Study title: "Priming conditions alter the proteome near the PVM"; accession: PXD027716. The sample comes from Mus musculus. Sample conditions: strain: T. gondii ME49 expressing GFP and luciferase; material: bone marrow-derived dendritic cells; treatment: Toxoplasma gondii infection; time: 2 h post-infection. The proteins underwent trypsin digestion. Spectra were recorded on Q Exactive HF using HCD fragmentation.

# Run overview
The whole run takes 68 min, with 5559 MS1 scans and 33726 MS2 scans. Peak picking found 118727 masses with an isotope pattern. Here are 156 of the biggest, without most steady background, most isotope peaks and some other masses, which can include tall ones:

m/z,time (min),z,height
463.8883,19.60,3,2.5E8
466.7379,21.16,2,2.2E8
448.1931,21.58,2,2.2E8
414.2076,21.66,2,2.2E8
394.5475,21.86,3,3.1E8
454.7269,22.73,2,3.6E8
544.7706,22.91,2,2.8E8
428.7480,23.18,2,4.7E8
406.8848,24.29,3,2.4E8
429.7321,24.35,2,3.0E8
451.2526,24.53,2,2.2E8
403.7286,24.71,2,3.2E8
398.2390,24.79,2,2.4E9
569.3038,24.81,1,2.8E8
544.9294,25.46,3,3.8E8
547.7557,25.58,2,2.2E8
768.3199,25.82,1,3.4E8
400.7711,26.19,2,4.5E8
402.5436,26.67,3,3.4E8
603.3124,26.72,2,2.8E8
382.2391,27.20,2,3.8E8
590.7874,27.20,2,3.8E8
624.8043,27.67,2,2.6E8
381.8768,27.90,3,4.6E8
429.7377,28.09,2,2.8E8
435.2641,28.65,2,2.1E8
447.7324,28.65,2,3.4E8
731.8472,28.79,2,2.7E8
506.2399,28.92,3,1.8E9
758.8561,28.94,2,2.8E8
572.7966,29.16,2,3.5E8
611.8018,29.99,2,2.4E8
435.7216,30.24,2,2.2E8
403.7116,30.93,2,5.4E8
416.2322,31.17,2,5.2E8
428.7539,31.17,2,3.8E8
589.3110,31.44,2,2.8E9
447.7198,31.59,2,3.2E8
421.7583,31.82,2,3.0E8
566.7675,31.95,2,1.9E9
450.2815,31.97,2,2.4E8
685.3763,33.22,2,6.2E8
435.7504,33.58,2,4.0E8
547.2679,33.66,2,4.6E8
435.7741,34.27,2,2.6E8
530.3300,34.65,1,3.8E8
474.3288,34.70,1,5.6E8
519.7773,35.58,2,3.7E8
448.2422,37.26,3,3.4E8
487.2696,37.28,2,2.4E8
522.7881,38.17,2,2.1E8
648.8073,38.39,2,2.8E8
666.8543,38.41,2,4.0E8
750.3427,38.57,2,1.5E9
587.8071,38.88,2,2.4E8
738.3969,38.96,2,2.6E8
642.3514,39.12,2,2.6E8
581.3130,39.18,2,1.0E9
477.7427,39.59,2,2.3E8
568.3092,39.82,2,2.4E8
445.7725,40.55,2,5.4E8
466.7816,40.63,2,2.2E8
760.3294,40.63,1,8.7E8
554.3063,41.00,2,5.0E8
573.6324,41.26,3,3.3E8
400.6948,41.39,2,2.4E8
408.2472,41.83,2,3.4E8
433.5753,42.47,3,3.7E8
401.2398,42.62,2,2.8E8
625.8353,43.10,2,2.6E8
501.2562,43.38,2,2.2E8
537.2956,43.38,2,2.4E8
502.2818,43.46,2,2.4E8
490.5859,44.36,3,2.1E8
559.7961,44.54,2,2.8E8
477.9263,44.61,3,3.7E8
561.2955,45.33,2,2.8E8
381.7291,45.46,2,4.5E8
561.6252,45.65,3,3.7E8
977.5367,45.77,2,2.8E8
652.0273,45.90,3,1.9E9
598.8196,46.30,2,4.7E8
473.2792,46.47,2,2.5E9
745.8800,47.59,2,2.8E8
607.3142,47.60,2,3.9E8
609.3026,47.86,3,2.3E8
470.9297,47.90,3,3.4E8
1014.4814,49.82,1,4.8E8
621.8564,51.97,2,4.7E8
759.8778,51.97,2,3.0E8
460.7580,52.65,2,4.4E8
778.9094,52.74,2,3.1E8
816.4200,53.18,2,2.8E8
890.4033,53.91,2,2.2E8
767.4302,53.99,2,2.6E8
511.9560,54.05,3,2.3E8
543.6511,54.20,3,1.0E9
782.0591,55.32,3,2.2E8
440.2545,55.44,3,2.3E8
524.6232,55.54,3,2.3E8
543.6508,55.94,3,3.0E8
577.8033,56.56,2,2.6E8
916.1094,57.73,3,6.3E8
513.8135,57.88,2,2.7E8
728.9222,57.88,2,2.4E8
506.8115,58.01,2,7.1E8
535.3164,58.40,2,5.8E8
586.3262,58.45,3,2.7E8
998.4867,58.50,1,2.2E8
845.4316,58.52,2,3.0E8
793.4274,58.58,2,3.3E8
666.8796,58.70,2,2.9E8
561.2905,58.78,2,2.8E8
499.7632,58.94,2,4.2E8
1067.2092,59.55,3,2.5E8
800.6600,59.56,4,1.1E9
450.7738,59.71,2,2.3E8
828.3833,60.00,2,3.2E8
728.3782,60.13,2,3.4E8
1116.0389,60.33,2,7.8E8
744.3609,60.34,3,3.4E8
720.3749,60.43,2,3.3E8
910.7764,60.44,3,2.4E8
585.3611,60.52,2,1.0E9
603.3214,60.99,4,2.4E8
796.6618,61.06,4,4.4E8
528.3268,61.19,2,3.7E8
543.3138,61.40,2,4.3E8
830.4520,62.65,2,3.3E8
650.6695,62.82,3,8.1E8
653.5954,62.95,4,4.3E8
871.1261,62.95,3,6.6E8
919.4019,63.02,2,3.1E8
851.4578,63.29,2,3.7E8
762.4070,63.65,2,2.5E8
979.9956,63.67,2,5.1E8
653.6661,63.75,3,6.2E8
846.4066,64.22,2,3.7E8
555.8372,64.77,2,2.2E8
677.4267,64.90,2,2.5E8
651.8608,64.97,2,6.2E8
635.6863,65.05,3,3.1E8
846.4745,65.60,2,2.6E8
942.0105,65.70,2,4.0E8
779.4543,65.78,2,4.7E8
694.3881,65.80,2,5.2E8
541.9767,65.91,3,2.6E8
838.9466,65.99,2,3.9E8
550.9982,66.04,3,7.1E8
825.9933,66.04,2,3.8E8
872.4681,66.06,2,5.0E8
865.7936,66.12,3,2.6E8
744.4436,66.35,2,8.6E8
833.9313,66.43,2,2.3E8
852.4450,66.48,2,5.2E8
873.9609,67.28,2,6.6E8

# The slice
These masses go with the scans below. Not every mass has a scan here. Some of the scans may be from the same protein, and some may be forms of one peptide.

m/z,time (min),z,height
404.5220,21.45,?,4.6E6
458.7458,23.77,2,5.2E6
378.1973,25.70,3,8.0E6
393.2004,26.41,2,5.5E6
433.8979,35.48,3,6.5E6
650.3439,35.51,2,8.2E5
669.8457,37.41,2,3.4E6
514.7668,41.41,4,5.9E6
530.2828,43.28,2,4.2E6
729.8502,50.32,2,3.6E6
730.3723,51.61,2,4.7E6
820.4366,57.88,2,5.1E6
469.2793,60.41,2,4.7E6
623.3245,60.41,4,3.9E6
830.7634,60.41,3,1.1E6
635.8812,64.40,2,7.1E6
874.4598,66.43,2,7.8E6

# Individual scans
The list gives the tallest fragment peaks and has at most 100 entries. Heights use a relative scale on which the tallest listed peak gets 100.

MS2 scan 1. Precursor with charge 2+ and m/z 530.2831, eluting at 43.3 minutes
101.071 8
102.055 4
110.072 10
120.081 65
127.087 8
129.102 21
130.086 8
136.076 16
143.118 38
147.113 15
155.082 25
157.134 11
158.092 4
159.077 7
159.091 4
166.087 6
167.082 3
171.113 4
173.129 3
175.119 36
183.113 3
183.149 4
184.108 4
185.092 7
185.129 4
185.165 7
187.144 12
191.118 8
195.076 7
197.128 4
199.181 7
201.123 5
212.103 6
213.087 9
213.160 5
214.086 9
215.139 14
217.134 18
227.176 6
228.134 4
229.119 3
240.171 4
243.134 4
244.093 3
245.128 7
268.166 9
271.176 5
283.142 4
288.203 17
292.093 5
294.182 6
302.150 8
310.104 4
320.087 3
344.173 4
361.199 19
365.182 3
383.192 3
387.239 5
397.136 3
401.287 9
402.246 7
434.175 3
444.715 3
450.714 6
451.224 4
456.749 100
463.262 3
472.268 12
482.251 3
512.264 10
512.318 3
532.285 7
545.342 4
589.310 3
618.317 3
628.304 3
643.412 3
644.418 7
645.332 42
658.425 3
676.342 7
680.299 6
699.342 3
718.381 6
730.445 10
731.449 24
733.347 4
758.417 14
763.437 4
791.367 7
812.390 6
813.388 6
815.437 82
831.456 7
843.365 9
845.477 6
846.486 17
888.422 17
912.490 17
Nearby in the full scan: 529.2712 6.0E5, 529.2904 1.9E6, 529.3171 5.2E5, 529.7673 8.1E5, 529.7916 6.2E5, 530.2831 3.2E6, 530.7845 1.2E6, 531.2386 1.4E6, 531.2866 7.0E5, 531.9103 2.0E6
Top hit: FPGINENLR (confidence 0.99)
Source protein: Dedicator of cytokinesis protein 8 (Dock8, Q8C147)
Annotation: 102.055 = immonium E | 120.081 = immonium F | 127.087 = int PG-CO | 143.118 = int GI-CO | 155.082 = int PG | 158.092 = y1-NH3 | 171.113 = int GI | 175.119 = y1 | 217.134 = a2 | 228.134 = int IN | 244.093 = int NE | 245.128 = b2 | 268.166 = int PGI | 271.176 = y2-NH3 | 288.203 = y2 | 302.150 = b3 | 402.246 = y3 | 456.749 = y8(2+) | 628.304 = y5-NH3 | 645.332 = y5 | 758.417 = y6 | 815.437 = y7 | 912.490 = y8

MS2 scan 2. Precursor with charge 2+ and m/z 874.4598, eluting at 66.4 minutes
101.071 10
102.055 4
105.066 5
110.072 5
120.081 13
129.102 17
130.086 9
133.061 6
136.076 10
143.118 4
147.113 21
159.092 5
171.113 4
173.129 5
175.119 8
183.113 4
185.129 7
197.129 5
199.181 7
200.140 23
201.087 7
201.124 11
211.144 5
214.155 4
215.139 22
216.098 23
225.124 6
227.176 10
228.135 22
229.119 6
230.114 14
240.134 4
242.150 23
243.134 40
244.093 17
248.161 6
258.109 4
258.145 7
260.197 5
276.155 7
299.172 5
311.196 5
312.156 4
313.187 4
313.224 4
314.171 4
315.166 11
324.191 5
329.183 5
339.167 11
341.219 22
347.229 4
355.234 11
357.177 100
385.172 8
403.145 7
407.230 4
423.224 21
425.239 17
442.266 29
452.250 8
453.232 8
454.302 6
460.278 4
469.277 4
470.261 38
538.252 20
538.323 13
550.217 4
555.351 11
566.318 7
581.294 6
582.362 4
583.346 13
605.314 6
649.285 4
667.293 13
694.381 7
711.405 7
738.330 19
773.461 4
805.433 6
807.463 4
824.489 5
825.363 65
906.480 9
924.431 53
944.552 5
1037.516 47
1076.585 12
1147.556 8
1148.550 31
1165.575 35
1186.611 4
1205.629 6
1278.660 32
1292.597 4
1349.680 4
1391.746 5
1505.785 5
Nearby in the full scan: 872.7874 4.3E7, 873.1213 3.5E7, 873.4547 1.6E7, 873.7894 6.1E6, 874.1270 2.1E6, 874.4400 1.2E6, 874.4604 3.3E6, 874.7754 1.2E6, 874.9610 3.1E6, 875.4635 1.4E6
Top hit: LENLLQLVSAEDFEK (confidence 0.99)
Source protein: Dedicator of cytokinesis protein 8 (Dock8, Q8C147)
Annotation: 101.071 = immonium Q | 102.055 = immonium E | 120.081 = immonium F | 129.102 = y1-H2O | 130.086 = y1-NH3 | 147.113 = y1 | 199.181 = int LL-CO | 200.140 = int NL-CO | 201.087 = int AE | 214.155 = int LQ-CO | 215.139 = a2 | 216.098 = int EN-CO | 225.124 = b2-H2O | 227.176 = int LL | 228.135 = int NL | 242.150 = int LQ | 243.134 = b2 | 244.093 = int EN | 258.145 = y2-H2O | 276.155 = y2 | 329.183 = a3 | 339.167 = b3-H2O | 341.219 = int NLL | 355.234 = int LLQ | 357.177 = b3 | 403.145 = int SAED | 423.224 = y3 | 442.266 = a4 | 452.250 = b4-H2O | 453.232 = b4-NH3 | 454.302 = int LQLV | 469.277 = int NLLQ | 470.261 = b4 | 538.252 = y4 | 555.351 = a5 | 566.318 = b5-NH3 | 583.346 = b5 | 649.285 = y5-H2O | 667.293 = y5 | 694.381 = b6-NH3 | 711.405 = b6 | 738.330 = y6 | 807.463 = b7-NH3 | 824.489 = b7 | 825.363 = y7 | 924.431 = y8 | 1037.516 = y9 | 1147.556 = y10-H2O | 1148.550 = y10-NH3 | 1165.575 = y10 | 1278.660 = y11 | 1391.746 = y12 | 1505.785 = y13

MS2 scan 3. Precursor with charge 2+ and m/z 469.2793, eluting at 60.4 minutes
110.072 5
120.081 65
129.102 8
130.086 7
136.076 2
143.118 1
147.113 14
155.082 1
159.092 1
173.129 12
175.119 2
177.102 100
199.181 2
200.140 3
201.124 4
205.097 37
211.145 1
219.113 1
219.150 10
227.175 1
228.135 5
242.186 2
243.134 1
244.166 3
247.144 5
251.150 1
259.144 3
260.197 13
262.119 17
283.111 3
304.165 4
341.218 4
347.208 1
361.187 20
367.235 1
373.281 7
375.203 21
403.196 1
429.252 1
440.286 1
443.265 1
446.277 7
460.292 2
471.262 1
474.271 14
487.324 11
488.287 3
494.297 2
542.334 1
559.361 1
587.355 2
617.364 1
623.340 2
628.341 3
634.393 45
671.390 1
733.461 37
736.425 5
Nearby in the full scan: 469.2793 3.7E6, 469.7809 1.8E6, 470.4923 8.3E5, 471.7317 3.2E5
Top hit: GFVFNLIK (confidence 0.99)
Source protein: Dedicator of cytokinesis protein 8 (Dock8, Q8C147)
Annotation: 120.081 = immonium F | 129.102 = y1-H2O | 130.086 = y1-NH3 | 147.113 = y1 | 177.102 = a2 | 199.181 = int LI-CO | 200.140 = int NL-CO | 205.097 = b2 | 219.150 = int FV-CO | 227.175 = int LI | 228.135 = int NL | 242.186 = y2-H2O | 244.166 = y4(2+) | 247.144 = int FV | 260.197 = y2 | 262.119 = int FN | 304.165 = b3 | 341.218 = int NLI | 361.187 = int VFN | 367.235 = y6(2+) | 373.281 = y3 | 375.203 = int FNL | 474.271 = int VFNL | 487.324 = y4 | 488.287 = int FNLI | 617.364 = y5-NH3 | 634.393 = y5 | 733.461 = y6

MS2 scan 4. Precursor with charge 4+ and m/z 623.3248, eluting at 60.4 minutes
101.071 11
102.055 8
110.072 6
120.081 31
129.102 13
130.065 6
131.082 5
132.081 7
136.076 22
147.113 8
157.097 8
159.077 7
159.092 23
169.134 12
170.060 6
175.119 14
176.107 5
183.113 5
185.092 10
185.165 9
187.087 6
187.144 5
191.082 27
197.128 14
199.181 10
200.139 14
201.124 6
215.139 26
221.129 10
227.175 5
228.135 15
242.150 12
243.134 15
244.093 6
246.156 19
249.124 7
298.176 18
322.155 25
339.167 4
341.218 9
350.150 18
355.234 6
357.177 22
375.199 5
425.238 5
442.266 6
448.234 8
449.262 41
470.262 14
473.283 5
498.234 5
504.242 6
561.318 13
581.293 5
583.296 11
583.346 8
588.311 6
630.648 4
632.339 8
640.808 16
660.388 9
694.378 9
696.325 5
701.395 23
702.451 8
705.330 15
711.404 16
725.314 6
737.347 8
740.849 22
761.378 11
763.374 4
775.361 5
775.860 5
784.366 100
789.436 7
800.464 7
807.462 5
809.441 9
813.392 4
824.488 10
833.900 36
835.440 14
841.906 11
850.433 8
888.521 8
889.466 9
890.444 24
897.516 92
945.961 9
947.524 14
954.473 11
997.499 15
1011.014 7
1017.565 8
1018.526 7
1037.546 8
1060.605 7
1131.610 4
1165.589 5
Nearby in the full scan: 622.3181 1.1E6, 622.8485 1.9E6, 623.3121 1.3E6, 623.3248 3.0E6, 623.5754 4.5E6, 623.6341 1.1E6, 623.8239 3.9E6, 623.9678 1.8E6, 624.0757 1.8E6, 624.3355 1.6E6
Relative to scan 2, the neutral mass is about 742.37 Da heavier. The peaks in common include that scan's b2, b3, b4, b5, b6 and b7. Moved by the same mass: that scan's y1 to 889.466 (y7 here), y2 to 1018.526 (y8 here), y3 to 1165.589 (y9 here).
Top hit: LENLLQLVSAEDFEKEKEEAR (confidence 0.99)
Source protein: Dedicator of cytokinesis protein 8 (Dock8, Q8C147)
Annotation: 101.071 = immonium Q | 102.055 = immonium E | 120.081 = immonium F | 131.082 = int SA-CO | 159.077 = int SA | 175.119 = y1 | 199.181 = int LL-CO | 200.139 = int NL-CO | 215.139 = a2 | 227.175 = int LL | 228.135 = int NL | 242.150 = int LQ | 243.134 = b2 | 244.093 = int EN | 246.156 = y2 | 339.167 = b3-H2O | 341.218 = int NLL | 355.234 = int LLQ | 357.177 = b3 | 375.199 = y3 | 442.266 = a4 | 470.262 = b4 | 504.242 = y4 | 583.296 = y9(2+) | 583.346 = b5 | 632.339 = y5 | 640.808 = y10(2+) | 694.378 = b6-NH3 | 696.325 = y11-H2O(2+) | 705.330 = y11(2+) | 711.404 = b6 | 740.849 = y12(2+) | 761.378 = y6 | 775.361 = y13-H2O(2+) | 775.860 = y13-H2O(2+) 13C | 784.366 = y13(2+) | 807.462 = b7-NH3 | 824.488 = b7 | 833.900 = y14(2+) | 889.466 = y7 | 890.444 = y15(2+) | 945.961 = y16-NH3(2+) | 954.473 = y16(2+) | 1011.014 = y17(2+) | 1018.526 = y8 | 1165.589 = y9
Probable second peptide in the scan: WGTDEDKFTEVLC(+57.02)LR (3+), giving 448.234 = y3 | 561.318 = y4 | 660.388 = y5 | 1037.546 = y8

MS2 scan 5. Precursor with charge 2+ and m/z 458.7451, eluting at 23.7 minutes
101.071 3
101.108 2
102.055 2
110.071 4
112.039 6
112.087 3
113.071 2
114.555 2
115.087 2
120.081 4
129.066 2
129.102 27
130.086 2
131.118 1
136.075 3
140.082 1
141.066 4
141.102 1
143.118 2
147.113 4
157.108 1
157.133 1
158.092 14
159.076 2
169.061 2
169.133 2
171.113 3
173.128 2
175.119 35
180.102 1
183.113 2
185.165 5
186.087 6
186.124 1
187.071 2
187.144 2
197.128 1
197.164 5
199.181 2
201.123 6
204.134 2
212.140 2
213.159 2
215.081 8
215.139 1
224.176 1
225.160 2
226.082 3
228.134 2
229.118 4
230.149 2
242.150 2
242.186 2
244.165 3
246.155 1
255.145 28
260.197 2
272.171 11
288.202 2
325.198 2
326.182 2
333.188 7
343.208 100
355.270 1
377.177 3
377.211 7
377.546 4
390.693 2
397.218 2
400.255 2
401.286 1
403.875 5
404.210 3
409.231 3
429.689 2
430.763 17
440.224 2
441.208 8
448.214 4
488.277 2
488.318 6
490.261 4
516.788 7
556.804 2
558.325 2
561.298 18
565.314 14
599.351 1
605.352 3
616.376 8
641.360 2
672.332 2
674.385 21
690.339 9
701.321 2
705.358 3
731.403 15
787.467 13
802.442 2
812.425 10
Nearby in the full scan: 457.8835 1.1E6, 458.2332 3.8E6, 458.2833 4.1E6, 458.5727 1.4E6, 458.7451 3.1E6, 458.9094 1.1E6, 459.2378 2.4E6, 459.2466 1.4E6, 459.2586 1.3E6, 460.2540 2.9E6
Top hit: NADQSLIR (confidence 0.99)
Source protein: Dedicator of cytokinesis protein 8 (Dock8, Q8C147)
Annotation: 101.071 = immonium Q | 112.087 = immonium R-NH3 | 157.108 = y1-H2O | 158.092 = a2 | 169.061 = b2-NH3 | 175.119 = y1 | 186.087 = b2 | 288.202 = y2 | 401.286 = y3 | 488.318 = y4 | 599.351 = y5-NH3 | 616.376 = y5 | 731.403 = y6 | 802.442 = y7
Probable second peptide in the scan: KLILDSAR (2+), giving 242.186 = b2 | 246.155 = y2 | 333.188 = y3 | 355.270 = b3 | 448.214 = y4 | 561.298 = y5 | 674.385 = y6 | 787.467 = y7

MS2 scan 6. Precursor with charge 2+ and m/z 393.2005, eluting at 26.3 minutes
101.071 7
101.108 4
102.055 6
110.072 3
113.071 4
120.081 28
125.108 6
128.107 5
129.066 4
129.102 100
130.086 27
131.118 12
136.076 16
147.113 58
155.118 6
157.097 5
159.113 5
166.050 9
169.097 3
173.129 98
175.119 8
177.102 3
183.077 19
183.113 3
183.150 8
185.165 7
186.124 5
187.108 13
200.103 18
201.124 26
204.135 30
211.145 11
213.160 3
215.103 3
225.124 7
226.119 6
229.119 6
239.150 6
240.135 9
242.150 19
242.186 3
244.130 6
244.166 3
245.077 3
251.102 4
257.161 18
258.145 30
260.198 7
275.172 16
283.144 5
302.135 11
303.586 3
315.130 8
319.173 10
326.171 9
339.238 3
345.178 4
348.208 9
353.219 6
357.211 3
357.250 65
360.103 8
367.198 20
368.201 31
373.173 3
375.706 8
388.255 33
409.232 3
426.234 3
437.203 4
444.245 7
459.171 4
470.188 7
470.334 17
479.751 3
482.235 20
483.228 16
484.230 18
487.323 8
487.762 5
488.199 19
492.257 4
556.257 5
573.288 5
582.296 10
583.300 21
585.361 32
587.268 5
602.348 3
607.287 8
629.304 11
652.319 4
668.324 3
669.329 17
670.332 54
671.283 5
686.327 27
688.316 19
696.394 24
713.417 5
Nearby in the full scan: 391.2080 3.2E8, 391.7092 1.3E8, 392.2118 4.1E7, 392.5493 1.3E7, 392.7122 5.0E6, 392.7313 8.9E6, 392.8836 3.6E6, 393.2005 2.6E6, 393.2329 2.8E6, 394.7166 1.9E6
Top hit: VGFYGSR (confidence 0.99)
Source protein: Dedicator of cytokinesis protein 8 (Dock8, Q8C147)
Annotation: 120.081 = immonium F | 129.102 = a2 | 136.076 = immonium Y | 157.097 = b2 | 175.119 = y1 | 319.173 = y3 | 482.235 = y4 | 629.304 = y5 | 668.324 = y6-H2O | 686.327 = y6
Probable second peptide in the scan: SLKDEDVLQK (3+), giving 147.113 = y1 | 201.124 = b2 | 275.172 = y2 | 388.255 = y3 | 444.245 = b4 | 487.323 = y4 | 573.288 = b5 | 602.348 = y5 | 688.316 = b6

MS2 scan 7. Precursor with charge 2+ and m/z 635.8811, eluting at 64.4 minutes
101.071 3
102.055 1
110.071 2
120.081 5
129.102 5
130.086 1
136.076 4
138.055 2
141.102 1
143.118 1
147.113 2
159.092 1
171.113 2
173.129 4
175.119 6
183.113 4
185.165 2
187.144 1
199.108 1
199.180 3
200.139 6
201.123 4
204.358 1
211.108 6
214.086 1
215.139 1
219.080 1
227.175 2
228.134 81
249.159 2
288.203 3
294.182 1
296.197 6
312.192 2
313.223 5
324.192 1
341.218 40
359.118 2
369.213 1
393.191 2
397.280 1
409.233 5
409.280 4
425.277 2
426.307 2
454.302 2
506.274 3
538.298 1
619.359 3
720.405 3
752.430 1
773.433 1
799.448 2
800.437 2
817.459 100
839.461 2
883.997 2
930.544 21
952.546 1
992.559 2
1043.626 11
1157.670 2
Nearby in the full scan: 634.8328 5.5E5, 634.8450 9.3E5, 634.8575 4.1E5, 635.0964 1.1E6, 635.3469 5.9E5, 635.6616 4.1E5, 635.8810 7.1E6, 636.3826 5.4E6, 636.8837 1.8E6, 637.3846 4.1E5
Top hit: LNILPTLISMR (confidence 0.99)
Source protein: Dedicator of cytokinesis protein 8 (Dock8, Q8C147)
Annotation: 171.113 = int PT-CO | 173.129 = int IS-CO | 175.119 = y1 | 183.113 = int IS-H2O | 187.144 = int TL-CO | 199.108 = int PT | 199.180 = int IL-CO | 200.139 = a2 | 201.123 = int IS | 211.108 = b2-NH3 | 215.139 = int TL | 219.080 = int SM | 227.175 = int IL | 228.134 = b2 | 294.182 = int LPT-H2O | 312.192 = int LPT | 313.223 = a3 | 324.192 = b3-NH3 | 341.218 = b3 | 393.191 = y3 | 409.233 = y7(2+) | 425.277 = int ILPT | 426.307 = a4 | 454.302 = b4 | 506.274 = y4 | 619.359 = y5 | 720.405 = y6 | 799.448 = y7-H2O | 800.437 = y7-NH3 | 817.459 = y7 | 930.544 = y8 | 1043.626 = y9 | 1157.670 = y10

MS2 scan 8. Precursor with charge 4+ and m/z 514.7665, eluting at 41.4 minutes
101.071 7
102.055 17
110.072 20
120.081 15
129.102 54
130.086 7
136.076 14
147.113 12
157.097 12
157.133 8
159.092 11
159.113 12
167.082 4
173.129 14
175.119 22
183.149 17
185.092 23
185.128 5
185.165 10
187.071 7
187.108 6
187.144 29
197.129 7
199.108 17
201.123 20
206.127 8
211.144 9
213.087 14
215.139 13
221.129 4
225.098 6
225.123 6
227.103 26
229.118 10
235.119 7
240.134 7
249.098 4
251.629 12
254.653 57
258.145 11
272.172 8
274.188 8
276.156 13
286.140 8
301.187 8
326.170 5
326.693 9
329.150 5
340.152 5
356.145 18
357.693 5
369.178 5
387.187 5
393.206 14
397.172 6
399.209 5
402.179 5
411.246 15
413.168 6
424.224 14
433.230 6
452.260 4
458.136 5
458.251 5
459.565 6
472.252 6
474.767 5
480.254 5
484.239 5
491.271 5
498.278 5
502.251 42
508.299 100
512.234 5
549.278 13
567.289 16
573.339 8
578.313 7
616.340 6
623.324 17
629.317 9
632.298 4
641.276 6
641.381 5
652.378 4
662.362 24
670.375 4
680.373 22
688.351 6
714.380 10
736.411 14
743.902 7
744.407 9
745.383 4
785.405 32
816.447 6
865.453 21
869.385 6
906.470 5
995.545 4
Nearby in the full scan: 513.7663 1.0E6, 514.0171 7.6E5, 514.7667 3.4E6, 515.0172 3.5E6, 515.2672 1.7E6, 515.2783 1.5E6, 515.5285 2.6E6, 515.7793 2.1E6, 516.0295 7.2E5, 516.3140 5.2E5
Top hit: TLQHSLPEEGVELDPHVR (confidence 0.99)
Source protein: Dedicator of cytokinesis protein 8 (Dock8, Q8C147)
Annotation: 101.071 = immonium Q | 102.055 = immonium E | 110.072 = immonium H | 175.119 = y1 | 187.144 = a2 | 197.129 = b2-H2O | 206.127 = y3(2+) | 215.139 = b2 | 254.653 = y4(2+) | 274.188 = y2 | 286.140 = int EGV | 326.170 = b3-NH3 | 356.145 = int PEE | 411.246 = y3 | 413.168 = int PEEG | 424.224 = y7-H2O(2+) | 433.230 = y7(2+) | 452.260 = a4 | 459.565 = y12(3+) | 480.254 = b4 | 491.271 = y4-NH3 | 508.299 = y4 | 512.234 = int PEEGV | 549.278 = b5-H2O | 567.289 = b5 | 623.324 = y5 | 641.276 = int PEEGVE | 652.378 = a6 | 662.362 = b6-H2O | 680.373 = b6 | 736.411 = y6 | 745.383 = y13(2+) | 865.453 = y7 | 906.470 = b8
Probable second peptide in the scan: DPLSANHSLKPLPSVPEEK (4+), giving 147.113 = y1 | 213.087 = b2 | 276.156 = y2 | 484.239 = b5 | 502.251 = y4 | 688.351 = y6 | 785.405 = y7 | 995.545 = y9

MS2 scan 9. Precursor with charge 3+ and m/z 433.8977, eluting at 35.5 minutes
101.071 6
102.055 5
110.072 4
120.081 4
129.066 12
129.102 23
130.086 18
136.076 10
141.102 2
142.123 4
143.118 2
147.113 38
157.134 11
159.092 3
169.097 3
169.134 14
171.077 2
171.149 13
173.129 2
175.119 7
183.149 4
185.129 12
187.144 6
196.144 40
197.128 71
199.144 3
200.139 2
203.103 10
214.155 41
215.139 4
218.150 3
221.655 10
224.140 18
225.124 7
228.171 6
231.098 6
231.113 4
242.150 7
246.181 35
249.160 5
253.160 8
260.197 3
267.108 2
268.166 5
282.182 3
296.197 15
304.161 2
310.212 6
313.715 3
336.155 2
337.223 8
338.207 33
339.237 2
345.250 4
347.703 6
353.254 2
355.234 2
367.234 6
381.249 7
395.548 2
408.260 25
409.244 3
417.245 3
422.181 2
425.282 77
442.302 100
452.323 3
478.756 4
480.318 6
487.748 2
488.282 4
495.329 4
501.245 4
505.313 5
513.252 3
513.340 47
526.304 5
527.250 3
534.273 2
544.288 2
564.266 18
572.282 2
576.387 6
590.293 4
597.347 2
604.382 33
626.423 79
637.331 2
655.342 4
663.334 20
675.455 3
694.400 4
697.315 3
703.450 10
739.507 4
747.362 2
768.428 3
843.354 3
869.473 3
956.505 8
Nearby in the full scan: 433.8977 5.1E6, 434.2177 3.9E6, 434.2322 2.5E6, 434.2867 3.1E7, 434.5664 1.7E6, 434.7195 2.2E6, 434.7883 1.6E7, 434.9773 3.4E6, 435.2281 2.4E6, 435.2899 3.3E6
Top hit: ITESTLEHELK (confidence 0.99)
Source protein: Dedicator of cytokinesis protein 8 (Dock8, Q8C147)
Annotation: 102.055 = immonium E | 110.072 = immonium H | 129.102 = y1-H2O | 130.086 = y1-NH3 | 147.113 = y1 | 187.144 = a2 | 197.128 = b2-H2O | 215.139 = b2 | 260.197 = y2 | 478.756 = y8(2+) | 526.304 = y4 | 534.273 = y9-H2O(2+) | 637.331 = y5-H2O | 655.342 = y5 | 768.428 = y6 | 869.473 = y7 | 956.505 = y8
Probable second peptide in the scan: QILAPVVK (2+), giving 242.150 = b2 | 246.181 = y2 | 345.250 = y3 | 355.234 = b3 | 442.302 = y4 | 513.340 = y5 | 626.423 = y6 | 739.507 = y7

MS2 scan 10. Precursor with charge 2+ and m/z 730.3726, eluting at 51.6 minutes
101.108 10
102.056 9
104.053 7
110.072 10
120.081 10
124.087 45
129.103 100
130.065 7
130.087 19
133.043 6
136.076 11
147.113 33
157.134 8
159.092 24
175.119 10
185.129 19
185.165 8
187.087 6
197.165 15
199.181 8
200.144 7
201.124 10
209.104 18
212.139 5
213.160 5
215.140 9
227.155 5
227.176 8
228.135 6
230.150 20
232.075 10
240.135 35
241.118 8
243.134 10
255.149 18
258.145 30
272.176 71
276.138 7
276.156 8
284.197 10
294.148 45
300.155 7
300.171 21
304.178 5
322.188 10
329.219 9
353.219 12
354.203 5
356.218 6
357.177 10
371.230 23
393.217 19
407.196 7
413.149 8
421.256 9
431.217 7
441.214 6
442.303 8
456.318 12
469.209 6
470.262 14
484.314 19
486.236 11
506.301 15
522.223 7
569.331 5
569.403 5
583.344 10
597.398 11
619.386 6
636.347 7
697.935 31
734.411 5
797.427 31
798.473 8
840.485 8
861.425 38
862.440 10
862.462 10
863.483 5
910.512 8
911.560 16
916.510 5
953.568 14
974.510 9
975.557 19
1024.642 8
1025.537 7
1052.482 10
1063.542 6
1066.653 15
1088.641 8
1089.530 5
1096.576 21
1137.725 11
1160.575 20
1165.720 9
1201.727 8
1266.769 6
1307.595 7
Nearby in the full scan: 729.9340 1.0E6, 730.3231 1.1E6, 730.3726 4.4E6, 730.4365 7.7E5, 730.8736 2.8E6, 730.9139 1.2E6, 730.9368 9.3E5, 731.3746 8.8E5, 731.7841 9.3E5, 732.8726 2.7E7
Top hit: WIADLPSM(+15.99)QLNR (confidence 0.90)
Source protein: Dedicator of cytokinesis protein 8 (Dock8, Q8C147)
Annotation: 104.053 = immonium M | 159.092 = immonium W | 175.119 = y1 | 272.176 = a2 | 300.171 = b2 | 431.217 = y7(2+) | 486.236 = b4 | 797.427 = y7-CH4SO | 861.425 = y7 | 910.512 = y8-CH4SO | 974.510 = y8 | 1025.537 = y9-CH4SO | 1089.530 = y9 | 1096.576 = y10-CH4SO | 1160.575 = y10
Probable second peptide in the scan: KELIINEILVM(+15.99)K (2+), giving 147.113 = y1 | 258.145 = b2 | 294.148 = y2 | 371.230 = b3 | 393.217 = y3 | 484.314 = b4 | 506.301 = y4 | 597.398 = b5 | 619.386 = y5 | 840.485 = b7 | 953.568 = b8 | 975.557 = y8 | 1066.653 = b9 | 1088.641 = y9 | 1165.720 = b10 | 1201.727 = y10

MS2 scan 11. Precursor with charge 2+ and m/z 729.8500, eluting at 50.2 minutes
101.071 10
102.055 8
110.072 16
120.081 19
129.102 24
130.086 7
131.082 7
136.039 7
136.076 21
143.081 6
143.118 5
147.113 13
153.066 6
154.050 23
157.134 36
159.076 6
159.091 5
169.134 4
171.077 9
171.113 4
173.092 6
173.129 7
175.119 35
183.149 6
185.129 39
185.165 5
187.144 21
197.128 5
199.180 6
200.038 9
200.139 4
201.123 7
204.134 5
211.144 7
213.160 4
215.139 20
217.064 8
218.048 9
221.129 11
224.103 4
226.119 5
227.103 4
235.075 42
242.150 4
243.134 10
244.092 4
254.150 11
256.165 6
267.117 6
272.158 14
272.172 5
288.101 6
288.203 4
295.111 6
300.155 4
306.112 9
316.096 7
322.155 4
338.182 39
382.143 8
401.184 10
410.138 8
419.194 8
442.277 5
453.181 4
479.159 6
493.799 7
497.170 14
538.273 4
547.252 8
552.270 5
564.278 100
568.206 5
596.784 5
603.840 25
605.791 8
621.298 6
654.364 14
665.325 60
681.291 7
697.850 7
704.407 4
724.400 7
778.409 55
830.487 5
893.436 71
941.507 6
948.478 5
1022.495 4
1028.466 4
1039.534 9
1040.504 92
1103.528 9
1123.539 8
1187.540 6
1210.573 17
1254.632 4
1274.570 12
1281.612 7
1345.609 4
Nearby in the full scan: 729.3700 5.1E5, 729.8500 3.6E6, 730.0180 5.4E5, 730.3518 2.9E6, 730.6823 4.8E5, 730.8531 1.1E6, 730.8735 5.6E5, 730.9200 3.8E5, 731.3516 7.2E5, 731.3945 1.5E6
Top hit: IASM(+15.99)FDLTPEYR (confidence 0.99)
Source protein: Dedicator of cytokinesis protein 8 (Dock8, Q8C147)
Annotation: 102.055 = immonium E | 120.081 = immonium F | 131.082 = int AS-CO | 136.076 = immonium Y | 157.134 = a2 | 159.076 = int AS | 175.119 = y1 | 185.129 = b2 | 187.144 = int LT-CO | 197.128 = int LT-H2O | 215.139 = int LT | 217.064 = int SM(+15.99)-H2O | 227.103 = int PE | 235.075 = int SM(+15.99) | 254.150 = b3-H2O | 267.117 = int M(+15.99)F-CO | 272.158 = b3 | 288.101 = int ASM(+15.99)-H2O | 295.111 = int M(+15.99)F | 306.112 = int ASM(+15.99) | 338.182 = y2 | 382.143 = int SM(+15.99)F | 401.184 = b4-H2O | 410.138 = int M(+15.99)FD | 419.194 = b4 | 453.181 = int ASM(+15.99)F | 497.170 = int SM(+15.99)FD | 547.252 = y4-NH3 | 564.278 = y4 | 665.325 = y5 | 681.291 = b6 | 697.850 = parent-CH4SO(2+) | 778.409 = y6 | 893.436 = y7 | 1022.495 = y8-H2O | 1040.504 = y8 | 1123.539 = y9-CH4SO | 1187.540 = y9 | 1210.573 = y10-CH4SO | 1274.570 = y10 | 1281.612 = y11-CH4SO | 1345.609 = y11

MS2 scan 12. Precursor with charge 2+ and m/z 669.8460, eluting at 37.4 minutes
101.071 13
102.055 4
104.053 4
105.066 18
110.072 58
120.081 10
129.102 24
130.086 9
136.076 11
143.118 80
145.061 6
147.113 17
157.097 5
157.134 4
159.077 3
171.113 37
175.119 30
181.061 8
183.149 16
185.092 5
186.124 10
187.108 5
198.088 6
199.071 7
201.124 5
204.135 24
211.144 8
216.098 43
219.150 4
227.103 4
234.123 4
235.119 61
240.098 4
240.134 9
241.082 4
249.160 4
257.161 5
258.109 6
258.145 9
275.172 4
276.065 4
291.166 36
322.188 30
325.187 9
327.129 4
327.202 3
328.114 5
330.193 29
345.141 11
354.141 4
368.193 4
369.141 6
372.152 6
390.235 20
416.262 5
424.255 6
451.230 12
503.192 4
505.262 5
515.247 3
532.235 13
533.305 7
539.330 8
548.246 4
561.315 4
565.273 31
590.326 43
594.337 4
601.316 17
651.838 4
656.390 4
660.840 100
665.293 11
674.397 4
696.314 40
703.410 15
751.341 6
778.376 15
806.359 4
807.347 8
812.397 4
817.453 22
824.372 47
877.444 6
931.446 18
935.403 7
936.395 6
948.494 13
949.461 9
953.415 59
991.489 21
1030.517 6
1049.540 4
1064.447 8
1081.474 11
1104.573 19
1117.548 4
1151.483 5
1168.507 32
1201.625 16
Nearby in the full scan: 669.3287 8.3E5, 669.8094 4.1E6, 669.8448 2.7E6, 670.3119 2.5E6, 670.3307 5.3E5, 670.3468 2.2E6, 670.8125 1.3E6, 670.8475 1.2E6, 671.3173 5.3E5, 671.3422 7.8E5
Top hit: HPLNVLC(+57.02)DVSGK (confidence 0.99)
Source protein: Dedicator of cytokinesis protein 8 (Dock8, Q8C147)
Annotation: 110.072 = immonium H | 129.102 = y1-H2O | 130.086 = y1-NH3 | 147.113 = y1 | 186.124 = y2-H2O | 187.108 = y2-NH3 | 204.135 = y2 | 235.119 = b2 | 291.166 = y3 | 325.187 = int PLN | 327.202 = int LNV | 330.193 = b3-H2O | 390.235 = y4 | 424.255 = int PLNV | 505.262 = y5 | 561.315 = b5 | 601.316 = y11(2+) | 656.390 = b6-H2O | 660.840 = parent-H2O(2+) | 665.293 = y6 | 674.397 = b6 | 778.376 = y7 | 877.444 = y8 | 931.446 = b8-H2O | 949.461 = b8 | 991.489 = y9 | 1030.517 = b9-H2O | 1104.573 = y10 | 1117.548 = b10-H2O | 1201.625 = y11
Probable second peptide in the scan: GISQEQMNEFR (2+), giving 171.113 = b2 | 175.119 = y1 | 258.145 = b3 | 322.188 = y2 | 451.230 = y3 | 515.247 = b5 | 565.273 = y4 | 696.314 = y5 | 824.372 = y6 | 953.415 = y7 | 1081.474 = y8 | 1168.507 = y9

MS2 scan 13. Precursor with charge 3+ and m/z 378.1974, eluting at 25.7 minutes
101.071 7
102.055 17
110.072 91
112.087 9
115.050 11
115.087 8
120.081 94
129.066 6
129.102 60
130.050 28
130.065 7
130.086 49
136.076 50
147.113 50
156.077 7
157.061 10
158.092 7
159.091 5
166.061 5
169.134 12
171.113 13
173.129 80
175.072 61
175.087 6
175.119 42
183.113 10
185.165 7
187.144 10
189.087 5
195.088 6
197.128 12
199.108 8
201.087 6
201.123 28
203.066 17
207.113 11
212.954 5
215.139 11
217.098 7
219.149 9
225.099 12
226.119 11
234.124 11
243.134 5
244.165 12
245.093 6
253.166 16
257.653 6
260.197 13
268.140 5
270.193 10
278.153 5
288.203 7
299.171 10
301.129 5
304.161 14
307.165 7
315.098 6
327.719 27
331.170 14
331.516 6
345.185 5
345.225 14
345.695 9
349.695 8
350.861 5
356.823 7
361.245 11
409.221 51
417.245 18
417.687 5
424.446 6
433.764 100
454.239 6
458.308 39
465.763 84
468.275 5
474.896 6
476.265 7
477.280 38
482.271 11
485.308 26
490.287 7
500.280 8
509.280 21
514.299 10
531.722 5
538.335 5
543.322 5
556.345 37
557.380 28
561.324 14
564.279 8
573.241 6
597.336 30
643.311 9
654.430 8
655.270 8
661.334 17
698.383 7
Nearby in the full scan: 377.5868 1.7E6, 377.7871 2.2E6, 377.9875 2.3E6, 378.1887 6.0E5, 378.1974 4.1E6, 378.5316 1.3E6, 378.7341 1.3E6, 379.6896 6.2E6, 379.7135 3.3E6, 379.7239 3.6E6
Top hit: DSLRPM(+15.99)IER (confidence 0.99)
Source protein: Dedicator of cytokinesis protein 8 (Dock8, Q8C147)
Annotation: 102.055 = immonium E | 112.087 = immonium R-NH3 | 158.092 = y1-NH3 | 175.072 = a2 | 175.119 = y1 | 203.066 = b2 | 299.171 = y5-CH4SO(2+) | 304.161 = y2 | 331.170 = y5(2+) | 409.221 = y6(2+) | 417.245 = y3 | 433.764 = y7-CH4SO(2+) | 454.239 = b4-H2O | 465.763 = y7(2+) | 477.280 = y8-CH4SO(2+) | 500.280 = y4-CH4SO | 509.280 = y8(2+) | 564.279 = y4 | 597.336 = y5-CH4SO | 661.334 = y5
Probable second peptide in the scan: LNFSHGTHEYHAETIK (5+), giving 147.113 = y1 | 260.197 = y2 | 361.245 = y3 | 490.287 = y4 | 561.324 = y5 | 698.383 = y6

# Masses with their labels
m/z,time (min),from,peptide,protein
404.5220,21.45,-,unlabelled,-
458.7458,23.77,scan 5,NADQSLIR,Dock8
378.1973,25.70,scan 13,DSLRPM(+15.99)IER,Dock8
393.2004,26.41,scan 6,VGFYGSR,Dock8
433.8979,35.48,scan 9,ITESTLEHELK,Dock8
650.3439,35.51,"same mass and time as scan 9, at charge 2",ITESTLEHELK,Dock8
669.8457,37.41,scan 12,HPLNVLC(+57.02)DVSGK,Dock8
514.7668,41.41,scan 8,TLQHSLPEEGVELDPHVR,Dock8
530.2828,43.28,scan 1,FPGINENLR,Dock8
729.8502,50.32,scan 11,IASM(+15.99)FDLTPEYR,Dock8
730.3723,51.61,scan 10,WIADLPSM(+15.99)QLNR,Dock8
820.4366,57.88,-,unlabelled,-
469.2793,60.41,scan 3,GFVFNLIK,Dock8
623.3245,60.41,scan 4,LENLLQLVSAEDFEKEKEEAR,Dock8
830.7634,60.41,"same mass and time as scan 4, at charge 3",LENLLQLVSAEDFEKEKEEAR,Dock8
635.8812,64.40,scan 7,LNILPTLISMR,Dock8
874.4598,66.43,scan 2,LENLLQLVSAEDFEK,Dock8

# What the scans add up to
- Scans 1, 2, 3, 4, 5, 6, 7, 8, 9, 10, 11, 12 and 13: 13 peptides of Dedicator of cytokinesis protein 8 (Dock8, Q8C147). These scans cover residues 102-119, 181-192, 211-231, 765-775, 1067-1074, 1084-1094, 1144-1155, 1307-1314, 1316-1327, 1390-1398, 1798-1804 and 2056-2064 of its 2100 residues.